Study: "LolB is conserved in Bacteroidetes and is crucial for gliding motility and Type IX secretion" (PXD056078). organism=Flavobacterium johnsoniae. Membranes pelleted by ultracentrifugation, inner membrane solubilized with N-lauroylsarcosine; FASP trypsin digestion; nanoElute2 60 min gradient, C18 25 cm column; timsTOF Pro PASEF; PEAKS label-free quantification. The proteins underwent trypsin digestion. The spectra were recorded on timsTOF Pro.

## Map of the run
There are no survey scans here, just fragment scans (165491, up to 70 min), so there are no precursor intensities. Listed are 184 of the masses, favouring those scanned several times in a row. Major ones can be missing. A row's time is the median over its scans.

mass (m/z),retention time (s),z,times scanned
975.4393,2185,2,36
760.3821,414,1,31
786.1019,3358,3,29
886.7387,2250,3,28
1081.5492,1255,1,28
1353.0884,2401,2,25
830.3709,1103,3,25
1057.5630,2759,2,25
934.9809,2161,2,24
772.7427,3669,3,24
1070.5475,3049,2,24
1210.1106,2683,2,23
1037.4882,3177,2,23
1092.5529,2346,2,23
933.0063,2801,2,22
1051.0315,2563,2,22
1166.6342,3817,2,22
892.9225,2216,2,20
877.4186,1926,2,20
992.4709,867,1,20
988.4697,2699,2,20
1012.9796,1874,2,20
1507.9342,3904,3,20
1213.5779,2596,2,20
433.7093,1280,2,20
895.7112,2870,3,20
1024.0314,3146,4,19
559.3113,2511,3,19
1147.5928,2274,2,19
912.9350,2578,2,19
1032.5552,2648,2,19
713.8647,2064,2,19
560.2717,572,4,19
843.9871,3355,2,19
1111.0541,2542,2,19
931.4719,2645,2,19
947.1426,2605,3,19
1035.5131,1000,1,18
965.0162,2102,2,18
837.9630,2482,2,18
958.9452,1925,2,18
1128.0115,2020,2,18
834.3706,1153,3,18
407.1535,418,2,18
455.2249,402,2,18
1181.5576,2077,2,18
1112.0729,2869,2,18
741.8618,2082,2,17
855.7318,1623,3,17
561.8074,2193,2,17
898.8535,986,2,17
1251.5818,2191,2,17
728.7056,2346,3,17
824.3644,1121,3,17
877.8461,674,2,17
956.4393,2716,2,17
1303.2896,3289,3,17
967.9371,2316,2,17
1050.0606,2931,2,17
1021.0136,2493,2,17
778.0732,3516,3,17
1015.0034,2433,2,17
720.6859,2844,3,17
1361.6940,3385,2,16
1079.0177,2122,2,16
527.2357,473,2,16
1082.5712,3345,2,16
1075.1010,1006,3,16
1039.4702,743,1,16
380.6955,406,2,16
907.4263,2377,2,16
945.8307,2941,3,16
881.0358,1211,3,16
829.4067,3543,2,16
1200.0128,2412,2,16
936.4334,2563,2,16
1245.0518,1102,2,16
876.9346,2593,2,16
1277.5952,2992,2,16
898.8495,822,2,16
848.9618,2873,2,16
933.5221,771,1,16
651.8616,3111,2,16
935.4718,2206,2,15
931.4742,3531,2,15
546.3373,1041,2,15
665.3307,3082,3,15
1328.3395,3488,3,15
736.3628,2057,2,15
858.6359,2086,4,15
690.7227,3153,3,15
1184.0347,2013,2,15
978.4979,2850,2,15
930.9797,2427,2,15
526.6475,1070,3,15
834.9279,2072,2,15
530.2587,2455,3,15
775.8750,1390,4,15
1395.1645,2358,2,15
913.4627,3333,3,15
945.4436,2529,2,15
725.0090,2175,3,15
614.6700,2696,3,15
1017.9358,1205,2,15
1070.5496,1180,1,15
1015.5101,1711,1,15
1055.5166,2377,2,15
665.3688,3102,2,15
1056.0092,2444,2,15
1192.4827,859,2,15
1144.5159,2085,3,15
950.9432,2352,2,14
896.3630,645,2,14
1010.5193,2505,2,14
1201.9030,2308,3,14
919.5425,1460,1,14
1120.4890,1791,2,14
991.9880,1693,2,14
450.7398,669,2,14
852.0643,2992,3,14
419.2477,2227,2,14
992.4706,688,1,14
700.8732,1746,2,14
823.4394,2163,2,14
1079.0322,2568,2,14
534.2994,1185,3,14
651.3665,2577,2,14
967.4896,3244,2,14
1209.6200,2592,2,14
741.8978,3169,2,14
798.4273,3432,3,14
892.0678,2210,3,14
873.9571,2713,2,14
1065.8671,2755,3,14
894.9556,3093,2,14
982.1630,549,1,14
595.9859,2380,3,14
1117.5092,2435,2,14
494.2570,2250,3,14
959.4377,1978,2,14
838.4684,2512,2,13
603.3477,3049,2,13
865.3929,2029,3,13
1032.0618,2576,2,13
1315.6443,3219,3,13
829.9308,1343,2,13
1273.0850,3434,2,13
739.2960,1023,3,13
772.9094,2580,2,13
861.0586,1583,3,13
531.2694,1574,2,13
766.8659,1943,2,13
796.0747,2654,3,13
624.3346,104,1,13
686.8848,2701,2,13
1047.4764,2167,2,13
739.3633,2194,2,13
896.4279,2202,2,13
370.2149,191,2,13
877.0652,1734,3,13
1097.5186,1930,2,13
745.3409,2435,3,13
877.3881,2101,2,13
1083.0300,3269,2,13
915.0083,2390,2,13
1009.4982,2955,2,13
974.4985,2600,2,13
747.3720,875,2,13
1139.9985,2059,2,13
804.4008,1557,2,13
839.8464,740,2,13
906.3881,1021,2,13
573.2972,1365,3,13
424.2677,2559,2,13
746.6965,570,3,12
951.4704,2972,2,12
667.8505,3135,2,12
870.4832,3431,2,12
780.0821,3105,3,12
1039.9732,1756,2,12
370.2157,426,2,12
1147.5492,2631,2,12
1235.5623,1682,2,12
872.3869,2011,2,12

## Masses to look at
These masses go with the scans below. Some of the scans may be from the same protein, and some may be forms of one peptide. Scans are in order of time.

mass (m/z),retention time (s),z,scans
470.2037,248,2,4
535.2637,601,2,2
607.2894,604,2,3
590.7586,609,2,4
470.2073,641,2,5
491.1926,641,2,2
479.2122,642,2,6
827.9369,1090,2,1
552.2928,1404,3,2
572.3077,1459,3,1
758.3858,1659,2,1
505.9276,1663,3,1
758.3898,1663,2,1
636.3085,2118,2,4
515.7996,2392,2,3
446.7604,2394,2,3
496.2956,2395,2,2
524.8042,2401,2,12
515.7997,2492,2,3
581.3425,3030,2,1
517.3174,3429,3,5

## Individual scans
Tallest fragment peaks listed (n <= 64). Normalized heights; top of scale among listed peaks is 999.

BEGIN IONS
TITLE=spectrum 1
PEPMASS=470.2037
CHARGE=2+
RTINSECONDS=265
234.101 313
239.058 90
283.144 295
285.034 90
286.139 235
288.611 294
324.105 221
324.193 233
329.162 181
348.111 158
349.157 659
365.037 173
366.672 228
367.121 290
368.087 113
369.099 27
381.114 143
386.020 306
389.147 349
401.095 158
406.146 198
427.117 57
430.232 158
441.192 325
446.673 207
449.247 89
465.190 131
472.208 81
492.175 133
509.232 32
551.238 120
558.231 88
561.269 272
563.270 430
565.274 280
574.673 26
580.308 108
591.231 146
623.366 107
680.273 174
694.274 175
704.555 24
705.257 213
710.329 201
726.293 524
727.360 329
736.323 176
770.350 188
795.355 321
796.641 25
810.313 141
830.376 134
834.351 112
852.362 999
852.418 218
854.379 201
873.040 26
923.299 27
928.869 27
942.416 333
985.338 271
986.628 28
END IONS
Top hit: SGS(-h2o)YDVSDK, tentative or SGSYDVS(-h2o)DK, doubtful or SGSYDVSD(-h2o)K, doubtful
Protein: Chemotaxis protein MotB (SAMN05444388_11065, A0A1M5SNU0), if the peptide is right
Assigned peaks (top candidate): {"y4-H2O": 430.232, "b5": 492.175, "y5": 563.270, "y7": 795.355}

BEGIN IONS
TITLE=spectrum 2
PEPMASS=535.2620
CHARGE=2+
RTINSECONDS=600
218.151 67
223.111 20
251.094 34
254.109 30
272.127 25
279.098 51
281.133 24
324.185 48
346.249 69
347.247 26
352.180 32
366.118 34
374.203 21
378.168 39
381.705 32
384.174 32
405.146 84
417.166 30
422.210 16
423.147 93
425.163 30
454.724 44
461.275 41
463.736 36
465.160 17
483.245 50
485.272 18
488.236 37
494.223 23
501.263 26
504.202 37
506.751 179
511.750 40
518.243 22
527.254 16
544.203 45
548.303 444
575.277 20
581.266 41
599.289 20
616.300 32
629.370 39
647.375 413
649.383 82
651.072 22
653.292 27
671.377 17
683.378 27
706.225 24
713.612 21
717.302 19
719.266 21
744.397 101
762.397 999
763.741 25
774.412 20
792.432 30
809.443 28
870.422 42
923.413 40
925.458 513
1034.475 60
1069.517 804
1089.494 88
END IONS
Top hit: GSYDVSDKAK, confident
Protein: Chemotaxis protein MotB (SAMN05444388_11065, A0A1M5SNU0)
Assigned peaks: {"y2": 218.151, "YD internal": 279.098, "y6 2+": 324.185, "y3": 346.249, "YDV internal": 378.168, "y7 2+": 381.705, "b4-H2O": 405.146, "b4": 423.147, "y8-NH3 2+": 454.724, "y4": 461.275, "b5-H2O": 504.202, "y9 2+": 506.751, "y5": 548.303, "y6-H2O": 629.370, "y6": 647.375, "y7-H2O": 744.397, "y7": 762.397, "b9": 923.413, "y8": 925.458, "p": 1069.517}

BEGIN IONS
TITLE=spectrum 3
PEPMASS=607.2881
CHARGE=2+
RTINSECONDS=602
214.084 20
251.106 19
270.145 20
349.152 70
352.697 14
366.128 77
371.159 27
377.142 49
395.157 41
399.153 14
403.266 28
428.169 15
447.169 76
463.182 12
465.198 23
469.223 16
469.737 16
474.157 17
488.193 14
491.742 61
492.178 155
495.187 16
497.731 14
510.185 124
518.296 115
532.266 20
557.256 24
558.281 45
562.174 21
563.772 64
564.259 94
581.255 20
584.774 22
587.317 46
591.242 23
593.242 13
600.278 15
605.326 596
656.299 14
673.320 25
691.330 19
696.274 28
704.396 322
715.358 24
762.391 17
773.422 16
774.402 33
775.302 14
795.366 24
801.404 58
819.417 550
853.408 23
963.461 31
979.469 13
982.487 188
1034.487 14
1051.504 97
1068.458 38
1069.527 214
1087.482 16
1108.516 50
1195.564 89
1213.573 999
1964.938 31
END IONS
Top hit: SGSYDVSDK(cam)AK, leaning or SGSYDVSDKAK(cam), doubtful
Protein: Chemotaxis protein MotB (SAMN05444388_11065, A0A1M5SNU0), if the peptide is right
Assigned peaks (top candidate): {"b3-H2O": 214.084, "y6 2+": 352.697, "SYD internal": 366.128, "b4-H2O": 377.142, "b4": 395.157, "y3": 403.266, "SYDV internal": 465.198, "y8 2+": 491.742, "b5-H2O": 492.178, "b5": 510.185, "y4": 518.296, "y10 2+": 563.772, "y5-H2O": 587.317, "b6-H2O": 591.242, "y5": 605.326, "b7": 696.274, "y6": 704.396, "y7-H2O": 801.404, "y7": 819.417, "y8": 982.487, "y9-H2O": 1051.504, "y9": 1069.527, "y10-H2O": 1108.516, "p": 1213.573}

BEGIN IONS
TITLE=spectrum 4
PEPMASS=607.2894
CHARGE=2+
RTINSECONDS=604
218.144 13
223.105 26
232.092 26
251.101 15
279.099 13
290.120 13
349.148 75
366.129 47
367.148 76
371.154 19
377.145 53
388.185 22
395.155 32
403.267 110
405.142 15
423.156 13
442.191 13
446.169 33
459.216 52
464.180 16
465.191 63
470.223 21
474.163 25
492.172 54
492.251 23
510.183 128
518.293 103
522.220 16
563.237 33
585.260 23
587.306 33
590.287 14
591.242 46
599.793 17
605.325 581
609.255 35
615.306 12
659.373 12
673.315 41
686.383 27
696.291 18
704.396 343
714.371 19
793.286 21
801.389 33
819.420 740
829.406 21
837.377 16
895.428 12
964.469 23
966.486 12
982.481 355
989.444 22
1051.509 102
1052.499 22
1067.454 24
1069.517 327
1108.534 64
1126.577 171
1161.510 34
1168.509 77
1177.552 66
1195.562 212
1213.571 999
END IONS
Relative to scan 2, the neutral mass is about 144.05 Da heavier. Moved by the same mass: scan 2's b9 to 1067.454 (b10 here), y4 to 605.325 (y5 here), y8 to 1069.517 (y9 here).
Top hit: SGSYDVSDK(cam)AK, leaning
Protein: Chemotaxis protein MotB (SAMN05444388_11065, A0A1M5SNU0), if the peptide is right
Assigned peaks: {"b3": 232.092, "SY internal": 251.101, "YD internal": 279.099, "SYD internal": 366.129, "b4-H2O": 377.145, "SDK(cam) internal": 388.185, "b4": 395.155, "y3": 403.267, "SDK(cam)A internal": 459.216, "b5-H2O": 492.172, "b5": 510.183, "y4": 518.293, "y5-H2O": 587.306, "b6-H2O": 591.242, "y5": 605.325, "b6": 609.255, "y6-H2O": 686.383, "b7": 696.291, "y6": 704.396, "y7": 819.420, "y8-H2O": 964.469, "y8": 982.481, "y9-H2O": 1051.509, "y9-NH3": 1052.499, "b10": 1067.454, "y9": 1069.517, "y10-H2O": 1108.534, "p": 1213.571}

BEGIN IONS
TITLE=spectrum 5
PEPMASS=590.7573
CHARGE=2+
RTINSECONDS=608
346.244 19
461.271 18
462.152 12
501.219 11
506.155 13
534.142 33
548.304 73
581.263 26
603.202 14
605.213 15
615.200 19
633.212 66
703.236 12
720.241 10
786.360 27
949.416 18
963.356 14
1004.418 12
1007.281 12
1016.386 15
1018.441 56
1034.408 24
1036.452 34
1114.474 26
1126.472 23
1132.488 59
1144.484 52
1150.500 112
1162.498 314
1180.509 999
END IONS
Relative to scan 2, this peptide measures about 110.99 Da heavier. Recurring here: scan 2's y3, y4 and y5. Moved by the same mass: scan 2's b4 to 534.142 (b5 here), b9 to 1034.408 (b10 here), y8 to 1036.452 (y9 here).
Top hit: SGSYDVSDKAK + an aluminium ion in place of three protons (+23.958 Da) (site open), fairly confident
Protein: Chemotaxis protein MotB (SAMN05444388_11065, A0A1M5SNU0)
Assigned peaks: {"y3": 346.244, "y4": 461.271, "b5": 534.142, "y5": 548.304, "a6": 605.213, "b6-H2O": 615.200, "b6": 633.212, "b7": 720.241, "y7": 786.360, "y8": 949.416, "b9": 963.356, "b10-H2O": 1016.386, "y9-H2O": 1018.441, "b10": 1034.408, "y9": 1036.452, "p": 1180.509}

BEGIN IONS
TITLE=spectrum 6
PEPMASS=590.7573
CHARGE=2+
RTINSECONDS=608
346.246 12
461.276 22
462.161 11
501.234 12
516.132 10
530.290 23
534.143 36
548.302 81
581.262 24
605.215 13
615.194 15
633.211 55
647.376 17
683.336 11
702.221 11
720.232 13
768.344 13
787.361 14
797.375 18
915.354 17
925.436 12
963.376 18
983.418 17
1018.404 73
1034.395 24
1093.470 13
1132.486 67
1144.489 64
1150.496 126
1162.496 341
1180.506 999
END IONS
Same precursor as scan 5 and at about the same time. The peaks in common include scan 5's b5, b6, b7, b9, b10, y3, y4 and y5.
Top hit: SGSYDVSDKAK + an aluminium ion in place of three protons (+23.958 Da) (site open), fairly confident
Protein: Chemotaxis protein MotB (SAMN05444388_11065, A0A1M5SNU0)
Assigned peaks: {"y3": 346.246, "y4": 461.276, "b5-H2O": 516.132, "y5-H2O": 530.290, "b5": 534.143, "y5": 548.302, "a6": 605.215, "b6-H2O": 615.194, "b6": 633.211, "y6": 647.376, "b7-H2O": 702.221, "b7": 720.232, "y7-H2O": 768.344, "b9": 963.376, "b10": 1034.395, "y10": 1093.470, "p": 1180.506}

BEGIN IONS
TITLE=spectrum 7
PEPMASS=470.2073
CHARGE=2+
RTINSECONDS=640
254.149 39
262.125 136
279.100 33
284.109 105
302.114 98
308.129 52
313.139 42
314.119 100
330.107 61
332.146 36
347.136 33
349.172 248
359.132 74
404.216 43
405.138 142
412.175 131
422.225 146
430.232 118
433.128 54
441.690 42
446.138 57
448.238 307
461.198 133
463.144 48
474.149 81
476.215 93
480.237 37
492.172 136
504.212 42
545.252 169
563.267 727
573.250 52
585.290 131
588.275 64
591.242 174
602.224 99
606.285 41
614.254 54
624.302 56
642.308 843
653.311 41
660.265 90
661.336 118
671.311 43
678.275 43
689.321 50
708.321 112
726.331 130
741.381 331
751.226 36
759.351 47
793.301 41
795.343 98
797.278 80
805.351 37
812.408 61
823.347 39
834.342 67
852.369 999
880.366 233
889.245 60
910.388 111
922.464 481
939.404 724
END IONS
Top hit: no reliable match

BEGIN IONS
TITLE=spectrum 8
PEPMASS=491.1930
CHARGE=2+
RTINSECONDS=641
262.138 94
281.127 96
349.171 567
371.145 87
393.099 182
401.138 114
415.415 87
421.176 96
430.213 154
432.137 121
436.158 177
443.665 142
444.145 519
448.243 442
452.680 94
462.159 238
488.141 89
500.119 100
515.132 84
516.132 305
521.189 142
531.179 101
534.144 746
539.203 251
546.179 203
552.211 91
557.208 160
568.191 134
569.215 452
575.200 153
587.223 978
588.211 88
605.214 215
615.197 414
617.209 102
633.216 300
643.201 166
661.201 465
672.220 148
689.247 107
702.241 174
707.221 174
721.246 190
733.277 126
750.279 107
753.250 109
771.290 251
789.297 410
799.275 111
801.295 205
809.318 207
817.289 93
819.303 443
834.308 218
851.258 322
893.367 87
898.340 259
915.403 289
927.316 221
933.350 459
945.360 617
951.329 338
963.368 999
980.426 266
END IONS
Against scan 5, the neutral mass is about 199.13 Da lighter. Recurring here: that scan's b5 and b6. Moved by the same mass: scan 5's y4 to 262.138 (y2 here), y5 to 349.171 (y3 here), y7 to 587.223 (y5 here), y8 to 750.279 (y6 here).
Top hit: SGSYDVSDK with an aluminium ion in place of three protons (+23.958 Da) (unlocalised), fairly confident
Protein: Chemotaxis protein MotB (SAMN05444388_11065, A0A1M5SNU0)
Assigned peaks: {"y2": 262.138, "y3": 349.171, "y4": 448.243, "b5-H2O": 516.132, "b5": 534.144, "y5-H2O": 569.215, "y5": 587.223, "a6": 605.214, "b6-H2O": 615.197, "b6": 633.216, "b7-H2O": 702.241, "y6": 750.279, "y7-H2O": 819.303}

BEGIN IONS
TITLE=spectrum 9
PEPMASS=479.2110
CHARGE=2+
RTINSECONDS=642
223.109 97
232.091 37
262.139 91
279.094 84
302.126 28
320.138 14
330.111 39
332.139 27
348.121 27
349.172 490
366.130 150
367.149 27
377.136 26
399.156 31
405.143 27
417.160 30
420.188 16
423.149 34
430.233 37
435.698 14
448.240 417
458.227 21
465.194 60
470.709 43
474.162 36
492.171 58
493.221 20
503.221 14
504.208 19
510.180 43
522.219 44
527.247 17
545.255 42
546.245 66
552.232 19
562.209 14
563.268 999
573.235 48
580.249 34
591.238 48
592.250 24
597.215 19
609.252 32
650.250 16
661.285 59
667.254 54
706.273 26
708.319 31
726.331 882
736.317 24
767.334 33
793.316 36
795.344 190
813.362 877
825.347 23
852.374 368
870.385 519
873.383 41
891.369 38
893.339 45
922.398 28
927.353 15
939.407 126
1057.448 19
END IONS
Compared with scan 8, this peptide measures about 23.96 Da lighter. The peaks in common include scan 8's y2, y3 and y4. Shifted by that mass: that scan's b5 to 510.180, b6 to 609.252, y5 to 563.268, y6 to 726.331.
Top hit: SGSYDVSDK, confident
Protein: Chemotaxis protein MotB (SAMN05444388_11065, A0A1M5SNU0)
Assigned peaks: {"b3": 232.091, "y2": 262.139, "SYD-H2O internal": 348.121, "y3": 349.172, "SYD internal": 366.130, "DVSD internal": 417.160, "GSYD internal": 423.149, "y4-H2O": 430.233, "y8 2+": 435.698, "y4": 448.240, "b5-H2O": 492.171, "b5": 510.180, "y5-H2O": 545.255, "y5-NH3": 546.245, "y5": 563.268, "b6-H2O": 591.238, "b6": 609.252, "y6-H2O": 708.319, "y6": 726.331, "y7": 813.362, "y8-H2O": 852.374, "y8": 870.385}

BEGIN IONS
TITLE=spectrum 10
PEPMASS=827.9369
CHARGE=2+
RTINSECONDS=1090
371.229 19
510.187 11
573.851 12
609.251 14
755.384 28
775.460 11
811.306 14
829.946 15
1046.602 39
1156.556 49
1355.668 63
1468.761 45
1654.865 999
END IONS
Relative to scan 9, the neutral mass is about 697.45 Da heavier. The peaks in common include scan 9's b5 and b6. Shifted by that mass: scan 9's y3 to 1046.602 (y10 here).
Top hit: SGSYDVSDKAKSVLAK, tentative
Protein: Chemotaxis protein MotB (SAMN05444388_11065, A0A1M5SNU0), if the peptide is right
Assigned peaks: {"b5": 510.187, "b6": 609.251, "b8": 811.306, "y10": 1046.602, "p": 1654.865}

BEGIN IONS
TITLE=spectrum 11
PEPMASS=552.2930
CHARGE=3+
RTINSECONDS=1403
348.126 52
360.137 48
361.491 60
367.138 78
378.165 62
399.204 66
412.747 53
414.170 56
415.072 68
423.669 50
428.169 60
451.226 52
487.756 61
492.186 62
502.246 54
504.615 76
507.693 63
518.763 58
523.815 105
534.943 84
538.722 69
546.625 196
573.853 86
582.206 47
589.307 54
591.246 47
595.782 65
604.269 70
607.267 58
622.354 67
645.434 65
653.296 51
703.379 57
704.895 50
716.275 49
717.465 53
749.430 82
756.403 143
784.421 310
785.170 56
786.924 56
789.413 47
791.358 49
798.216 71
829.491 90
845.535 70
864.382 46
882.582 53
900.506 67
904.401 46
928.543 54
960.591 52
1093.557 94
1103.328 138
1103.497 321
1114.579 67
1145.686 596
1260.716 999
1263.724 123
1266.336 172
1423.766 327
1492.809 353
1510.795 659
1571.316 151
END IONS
Against scan 9, the neutral mass is about 697.45 Da heavier. Shifted by that mass, divided by the ion's charge: scan 9's y4 to 1145.686 (y11 here), y5 to 1260.716 (y12 here), y6 to 1423.766 (y13 here), y7 to 1510.795 (y14 here), y8 2+ to 784.421 (y15 2+ here).
Top hit: SGSYDVSDKAKSVLAK, fairly confident
Protein: Chemotaxis protein MotB (SAMN05444388_11065, A0A1M5SNU0)
Assigned peaks: {"YDV internal": 378.165, "y10 2+": 523.815, "p-NH3 3+": 546.625, "b6-H2O": 591.246, "y12-NH3 2+": 622.354, "y6": 645.434, "y13-H2O 2+": 703.379, "y15 2+": 784.421, "y11": 1145.686, "y12": 1260.716, "y13": 1423.766, "y14-H2O": 1492.809, "y14": 1510.795}

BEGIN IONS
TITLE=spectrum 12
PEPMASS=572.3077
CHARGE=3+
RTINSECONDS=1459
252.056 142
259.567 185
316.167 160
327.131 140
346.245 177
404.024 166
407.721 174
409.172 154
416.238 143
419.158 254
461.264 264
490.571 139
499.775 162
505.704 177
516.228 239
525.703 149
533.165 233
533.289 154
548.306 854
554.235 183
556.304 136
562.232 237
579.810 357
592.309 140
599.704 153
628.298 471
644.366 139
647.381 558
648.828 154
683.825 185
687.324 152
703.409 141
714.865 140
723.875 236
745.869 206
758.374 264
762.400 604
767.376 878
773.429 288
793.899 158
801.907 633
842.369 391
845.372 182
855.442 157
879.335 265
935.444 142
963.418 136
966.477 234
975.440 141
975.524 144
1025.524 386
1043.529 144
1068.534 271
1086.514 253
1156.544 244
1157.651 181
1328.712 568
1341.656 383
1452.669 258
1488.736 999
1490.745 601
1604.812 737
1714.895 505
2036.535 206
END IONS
Relative to scan 2, this peptide measures about 645.39 Da heavier. Recurring here: that scan's y3, y4, y5, y6 and y7. Shifted by that mass: that scan's b4 to 1068.534 (b9 here).
Top hit: LLFK(cam)SGSYDVSDKAK, leaning or (cam)-LLFKSGSYDVSDKAK, doubtful
Protein: Chemotaxis protein MotB (SAMN05444388_11065, A0A1M5SNU0)
Assigned peaks (top candidate): {"y3": 346.245, "y4": 461.264, "y5": 548.306, "y6": 647.381, "b6": 703.409, "y7": 762.400, "b7-NH3": 773.429, "b9": 1068.534, "y11": 1156.544, "y12": 1341.656, "y13": 1488.736, "p": 1714.895}

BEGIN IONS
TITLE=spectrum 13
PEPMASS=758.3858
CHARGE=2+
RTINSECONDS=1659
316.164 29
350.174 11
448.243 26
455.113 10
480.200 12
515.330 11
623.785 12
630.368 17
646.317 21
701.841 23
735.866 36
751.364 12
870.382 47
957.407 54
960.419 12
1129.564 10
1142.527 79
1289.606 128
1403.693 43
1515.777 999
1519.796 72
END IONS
Top hit: LLFK(cam)SGSYDVSDK, fairly confident
Protein: Chemotaxis protein MotB (SAMN05444388_11065, A0A1M5SNU0)
Assigned peaks: {"y4": 448.243, "y12 2+": 701.841, "y8": 870.382, "y9": 957.407, "y10": 1142.527, "y11": 1289.606}

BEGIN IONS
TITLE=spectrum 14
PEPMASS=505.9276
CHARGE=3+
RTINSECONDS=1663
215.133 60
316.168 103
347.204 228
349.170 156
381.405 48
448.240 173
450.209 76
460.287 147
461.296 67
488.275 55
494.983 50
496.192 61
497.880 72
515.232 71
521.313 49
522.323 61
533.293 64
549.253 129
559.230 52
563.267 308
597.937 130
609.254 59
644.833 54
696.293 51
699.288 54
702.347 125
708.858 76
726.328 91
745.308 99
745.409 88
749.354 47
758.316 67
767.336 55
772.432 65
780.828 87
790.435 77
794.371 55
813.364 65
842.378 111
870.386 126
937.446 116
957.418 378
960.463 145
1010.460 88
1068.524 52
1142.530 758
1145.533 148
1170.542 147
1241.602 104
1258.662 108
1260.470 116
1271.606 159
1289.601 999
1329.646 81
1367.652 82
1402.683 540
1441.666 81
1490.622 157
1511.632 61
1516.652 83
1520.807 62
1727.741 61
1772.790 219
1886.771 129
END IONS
Same neutral mass as scan 13, in a different charge state and at about the same time. Recurring here: that scan's y4, y8, y9, y10 and y11.
Top hit: LLFK(cam)SGSYDVSDK, leaning or (cam)-LLFKSGSYDVSDK, doubtful
Protein: Chemotaxis protein MotB (SAMN05444388_11065, A0A1M5SNU0)
Assigned peaks (top candidate): {"y3": 349.170, "y4": 448.240, "y5": 563.267, "y6": 726.328, "b7-H2O": 772.432, "b7": 790.435, "y7": 813.364, "y8": 870.386, "y9": 957.418, "b9": 1068.524, "y10": 1142.530, "y11-H2O": 1271.606, "y11": 1289.601, "y12": 1402.683}

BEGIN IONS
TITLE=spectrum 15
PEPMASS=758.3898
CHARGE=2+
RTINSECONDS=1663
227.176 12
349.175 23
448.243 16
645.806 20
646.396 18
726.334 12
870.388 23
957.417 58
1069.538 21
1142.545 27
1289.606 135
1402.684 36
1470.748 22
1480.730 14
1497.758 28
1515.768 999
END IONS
The same precursor as scan 13 and at about the same time. Recurring here: scan 13's y4, y8, y9, y10 and y11.
Top hit: LLFK(cam)SGSYDVSDK, fairly confident
Protein: Chemotaxis protein MotB (SAMN05444388_11065, A0A1M5SNU0)
Assigned peaks: {"b2": 227.176, "y3": 349.175, "y4": 448.243, "b5": 646.396, "y6": 726.334, "y8": 870.388, "y9": 957.417, "y10": 1142.545, "y11": 1289.606, "y12": 1402.684, "p": 1515.768}

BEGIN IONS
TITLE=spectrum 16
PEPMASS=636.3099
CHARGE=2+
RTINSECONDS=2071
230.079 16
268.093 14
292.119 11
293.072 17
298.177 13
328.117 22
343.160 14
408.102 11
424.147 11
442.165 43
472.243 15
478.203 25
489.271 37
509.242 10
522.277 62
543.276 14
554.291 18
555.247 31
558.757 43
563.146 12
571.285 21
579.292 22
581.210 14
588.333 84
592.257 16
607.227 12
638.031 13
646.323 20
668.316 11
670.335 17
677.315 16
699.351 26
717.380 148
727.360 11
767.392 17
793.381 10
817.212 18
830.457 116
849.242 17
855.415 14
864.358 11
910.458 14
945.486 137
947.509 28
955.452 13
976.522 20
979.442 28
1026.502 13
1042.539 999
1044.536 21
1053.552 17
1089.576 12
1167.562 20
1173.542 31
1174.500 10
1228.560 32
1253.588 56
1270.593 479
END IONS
Top hit: NDPDIEVNVEK, confident
Protein: Chemotaxis protein MotB (SAMN05444388_11065, A0A1M5SNU0)
Assigned peaks: {"b2": 230.079, "DPD internal": 328.117, "EVN internal": 343.160, "b4-H2O": 424.147, "b4": 442.165, "y4-NH3": 472.243, "y4": 489.271, "b5": 555.247, "y10 2+": 579.292, "y5": 588.333, "y6": 717.380, "y7": 830.457, "y8": 945.486, "b9-NH3": 979.442, "y9": 1042.539}

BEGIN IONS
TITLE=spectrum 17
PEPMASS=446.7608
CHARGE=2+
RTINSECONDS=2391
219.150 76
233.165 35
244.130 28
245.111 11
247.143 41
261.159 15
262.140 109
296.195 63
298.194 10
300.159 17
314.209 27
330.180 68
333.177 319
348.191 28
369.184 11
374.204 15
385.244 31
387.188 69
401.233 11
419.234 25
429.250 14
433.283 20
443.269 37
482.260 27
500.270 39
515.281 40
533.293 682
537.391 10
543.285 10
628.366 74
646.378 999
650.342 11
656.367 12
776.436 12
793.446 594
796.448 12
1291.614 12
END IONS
Top hit: VFISIADK, confident
Protein: Chemotaxis protein MotB (SAMN05444388_11065, A0A1M5SNU0)
Assigned peaks: {"a2": 219.150, "FI-CO internal": 233.165, "y2-H2O": 244.130, "y2-NH3": 245.111, "b2": 247.143, "FI internal": 261.159, "y2": 262.140, "ISI-H2O internal": 296.195, "ISI internal": 314.209, "FIS-H2O internal": 330.180, "y3": 333.177, "FIS internal": 348.191, "ISIA internal": 385.244, "SIAD internal": 387.188, "b4-H2O": 429.250, "y5-H2O": 515.281, "y5": 533.293, "y6-H2O": 628.366, "y6": 646.378, "y7": 793.446}

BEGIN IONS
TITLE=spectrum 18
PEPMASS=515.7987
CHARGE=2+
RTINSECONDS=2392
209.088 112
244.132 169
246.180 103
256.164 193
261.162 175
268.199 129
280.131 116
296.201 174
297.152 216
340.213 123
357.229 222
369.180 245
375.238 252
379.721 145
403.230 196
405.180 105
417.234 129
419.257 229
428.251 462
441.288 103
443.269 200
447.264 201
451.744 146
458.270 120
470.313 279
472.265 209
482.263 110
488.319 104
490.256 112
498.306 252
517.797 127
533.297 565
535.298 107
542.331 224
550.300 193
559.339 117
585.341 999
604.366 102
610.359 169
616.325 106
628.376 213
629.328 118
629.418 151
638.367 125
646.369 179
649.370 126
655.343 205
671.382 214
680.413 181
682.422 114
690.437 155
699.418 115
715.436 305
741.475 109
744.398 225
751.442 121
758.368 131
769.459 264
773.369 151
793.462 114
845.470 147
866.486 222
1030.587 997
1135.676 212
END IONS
Top hit: unknown

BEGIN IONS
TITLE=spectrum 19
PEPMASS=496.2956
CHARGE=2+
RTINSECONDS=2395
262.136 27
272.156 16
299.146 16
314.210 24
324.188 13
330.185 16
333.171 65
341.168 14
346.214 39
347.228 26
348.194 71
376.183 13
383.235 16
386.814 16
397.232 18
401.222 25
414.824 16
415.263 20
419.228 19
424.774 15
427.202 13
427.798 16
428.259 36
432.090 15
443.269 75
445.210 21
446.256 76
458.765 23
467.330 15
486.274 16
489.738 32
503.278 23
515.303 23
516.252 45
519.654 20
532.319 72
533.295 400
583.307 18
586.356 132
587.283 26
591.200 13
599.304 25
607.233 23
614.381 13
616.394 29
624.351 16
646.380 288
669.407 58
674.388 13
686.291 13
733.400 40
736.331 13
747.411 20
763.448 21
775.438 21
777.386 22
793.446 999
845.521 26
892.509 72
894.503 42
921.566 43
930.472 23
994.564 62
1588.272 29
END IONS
Against scan 17, the neutral mass is about 99.07 Da heavier. Shared peaks include that scan's y2, y3, y5, y6 and y7. Moved by the same mass: scan 17's b2 to 346.214 (b3 here).
Top hit: VVFISIADK, confident
Protein: Chemotaxis protein MotB (SAMN05444388_11065, A0A1M5SNU0)
Assigned peaks: {"y2": 262.136, "ISI internal": 314.210, "y3": 333.171, "b3": 346.214, "FIS internal": 348.194, "y7 2+": 397.232, "y4": 446.256, "y5": 533.295, "y6": 646.380, "y7-H2O": 775.438, "y7": 793.446, "y8": 892.509}

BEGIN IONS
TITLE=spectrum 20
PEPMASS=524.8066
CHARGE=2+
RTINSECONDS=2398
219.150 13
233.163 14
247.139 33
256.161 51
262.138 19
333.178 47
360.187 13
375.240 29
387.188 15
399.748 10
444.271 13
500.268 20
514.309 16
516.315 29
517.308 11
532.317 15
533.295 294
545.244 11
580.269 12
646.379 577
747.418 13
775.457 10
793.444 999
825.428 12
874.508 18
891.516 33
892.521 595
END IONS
Against scan 19, this peptide measures about 57.02 Da heavier. Recurring here: that scan's y2, y3, y5, y6, y7 and y8.
Top hit: GVVFISIADK, confident
Protein: Chemotaxis protein MotB (SAMN05444388_11065, A0A1M5SNU0)
Assigned peaks: {"b3": 256.161, "y2": 262.138, "y3": 333.178, "SIAD internal": 387.188, "b5": 516.315, "y5": 533.295, "y6": 646.379, "y7": 793.444, "y8-H2O": 874.508, "y8": 892.521}

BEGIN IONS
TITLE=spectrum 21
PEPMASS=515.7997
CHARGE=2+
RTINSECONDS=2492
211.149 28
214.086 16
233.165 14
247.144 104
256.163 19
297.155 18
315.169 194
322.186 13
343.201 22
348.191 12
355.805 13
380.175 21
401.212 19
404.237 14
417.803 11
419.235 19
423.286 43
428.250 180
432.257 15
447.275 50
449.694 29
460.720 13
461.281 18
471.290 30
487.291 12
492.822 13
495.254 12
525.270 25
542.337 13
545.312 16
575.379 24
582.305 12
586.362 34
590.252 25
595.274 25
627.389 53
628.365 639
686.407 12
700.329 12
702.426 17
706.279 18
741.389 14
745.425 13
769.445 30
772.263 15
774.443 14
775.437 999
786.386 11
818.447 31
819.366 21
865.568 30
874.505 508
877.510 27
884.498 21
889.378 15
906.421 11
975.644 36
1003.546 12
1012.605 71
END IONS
Relative to scan 20, this peptide measures about 18.01 Da lighter. The peaks in common include scan 20's b3. Moved by the same mass: that scan's y3 to 315.169, y6 to 628.365, y7 to 775.437, y8 to 874.505.
Top hit: GVVFISIAD(-h2o)K, fairly confident
Protein: Chemotaxis protein MotB (SAMN05444388_11065, A0A1M5SNU0)
Assigned peaks: {"VF internal": 247.144, "b3": 256.163, "y3-H2O": 297.155, "y3": 315.169, "FIS internal": 348.191, "y4": 428.250, "y9 2+": 487.291, "y6": 628.365, "y7": 775.437, "y8": 874.505, "b9": 884.498}

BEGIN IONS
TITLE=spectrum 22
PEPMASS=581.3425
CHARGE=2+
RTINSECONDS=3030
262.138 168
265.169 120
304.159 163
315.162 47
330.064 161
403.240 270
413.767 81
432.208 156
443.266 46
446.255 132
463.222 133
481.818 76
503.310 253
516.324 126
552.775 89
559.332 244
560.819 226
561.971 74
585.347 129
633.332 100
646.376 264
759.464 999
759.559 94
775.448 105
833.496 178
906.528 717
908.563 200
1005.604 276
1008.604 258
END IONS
Against scan 20, the neutral mass is about 113.07 Da heavier. Recurring here: scan 20's b5. Moved by the same mass: that scan's y3 to 446.255 (y4 here), y5 to 646.376 (y6 here), y6 to 759.464 (y7 here), y7 to 906.528 (y8 here), y8 to 1005.604 (y9 here).
Top hit: GVVFISIADKL, fairly confident
Protein: Chemotaxis protein MotB (SAMN05444388_11065, A0A1M5SNU0)
Assigned peaks: {"b4": 403.240, "y4": 446.255, "y9 2+": 503.310, "b5": 516.324, "b6-H2O": 585.347, "y6": 646.376, "y7": 759.464, "y8": 906.528, "y9": 1005.604}

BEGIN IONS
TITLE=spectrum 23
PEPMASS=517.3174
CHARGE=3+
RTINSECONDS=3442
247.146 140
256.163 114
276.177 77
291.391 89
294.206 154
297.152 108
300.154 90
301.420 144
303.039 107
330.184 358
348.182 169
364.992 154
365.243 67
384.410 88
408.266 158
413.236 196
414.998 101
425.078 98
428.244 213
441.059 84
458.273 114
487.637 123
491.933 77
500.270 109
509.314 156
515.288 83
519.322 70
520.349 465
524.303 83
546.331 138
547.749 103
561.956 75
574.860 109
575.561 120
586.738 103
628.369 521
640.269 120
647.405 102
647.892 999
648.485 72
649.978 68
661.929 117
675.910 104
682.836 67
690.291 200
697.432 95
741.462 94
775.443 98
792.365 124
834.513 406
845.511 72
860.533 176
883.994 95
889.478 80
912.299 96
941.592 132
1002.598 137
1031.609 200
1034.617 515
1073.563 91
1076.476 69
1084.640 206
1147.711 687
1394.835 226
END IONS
Compared with scan 22, the neutral mass is about 388.26 Da heavier. Moved by the same mass, divided by the ion's charge: that scan's y4 to 834.513 (y7 here), y6 to 1034.617 (y9 here), y7 to 1147.711 (y10 here), y9 2+ to 697.432 (y12 2+ here).
Top hit: GVVFISIADKLLFK, fairly confident
Protein: Chemotaxis protein MotB (SAMN05444388_11065, A0A1M5SNU0)
Assigned peaks: {"b3": 256.163, "IAD internal": 300.154, "y4": 520.349, "y11 2+": 647.892, "y12 2+": 697.432, "y7": 834.513, "y9": 1034.617, "y10": 1147.711}

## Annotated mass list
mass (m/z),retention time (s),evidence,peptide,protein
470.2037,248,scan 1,SGS(-h2o)YDVSDK (uncertain),"Chemotaxis protein MotB (A0A1M5SNU0), if the peptide is right"
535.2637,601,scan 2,GSYDVSDKAK,Chemotaxis protein MotB (A0A1M5SNU0)
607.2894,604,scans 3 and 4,SGSYDVSDK(cam)AK (uncertain),"Chemotaxis protein MotB (A0A1M5SNU0), if the peptide is right"
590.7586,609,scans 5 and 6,SGSYDVSDKAK with an aluminium ion in place of three protons (+23.958 Da); the site is not settled,Chemotaxis protein MotB (A0A1M5SNU0)
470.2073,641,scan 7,unknown,-
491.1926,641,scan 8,"SGSYDVSDK and an aluminium ion in place of three protons (+23.958 Da), position not fixed by the fragments",Chemotaxis protein MotB (A0A1M5SNU0)
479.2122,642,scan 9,SGSYDVSDK,Chemotaxis protein MotB (A0A1M5SNU0)
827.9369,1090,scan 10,SGSYDVSDKAKSVLAK (uncertain),"Chemotaxis protein MotB (A0A1M5SNU0), if the peptide is right"
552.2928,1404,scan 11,SGSYDVSDKAKSVLAK,Chemotaxis protein MotB (A0A1M5SNU0)
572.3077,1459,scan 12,LLFK(cam)SGSYDVSDKAK (site uncertain),Chemotaxis protein MotB (A0A1M5SNU0)
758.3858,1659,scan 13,LLFK(cam)SGSYDVSDK,Chemotaxis protein MotB (A0A1M5SNU0)
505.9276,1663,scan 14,LLFK(cam)SGSYDVSDK (site uncertain),Chemotaxis protein MotB (A0A1M5SNU0)
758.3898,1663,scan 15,LLFK(cam)SGSYDVSDK,Chemotaxis protein MotB (A0A1M5SNU0)
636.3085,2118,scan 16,NDPDIEVNVEK,Chemotaxis protein MotB (A0A1M5SNU0)
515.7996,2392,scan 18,unknown,-
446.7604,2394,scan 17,VFISIADK,Chemotaxis protein MotB (A0A1M5SNU0)
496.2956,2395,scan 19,VVFISIADK,Chemotaxis protein MotB (A0A1M5SNU0)
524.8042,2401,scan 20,GVVFISIADK,Chemotaxis protein MotB (A0A1M5SNU0)
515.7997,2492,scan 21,GVVFISIAD(-h2o)K,Chemotaxis protein MotB (A0A1M5SNU0)
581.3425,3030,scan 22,GVVFISIADKL,Chemotaxis protein MotB (A0A1M5SNU0)
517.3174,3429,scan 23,GVVFISIADKLLFK,Chemotaxis protein MotB (A0A1M5SNU0)

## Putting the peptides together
- Scans 2, 5, 6, 8, 9, 11, 12, 13, 14, 15, 16, 17, 19, 20, 21, 22 and 23: 12 peptides of Chemotaxis protein MotB (SAMN05444388_11065, A0A1M5SNU0). These scans cover residues 128-168 of its 277 residues. Scans 1, 3, 4 and 10 may belong here too.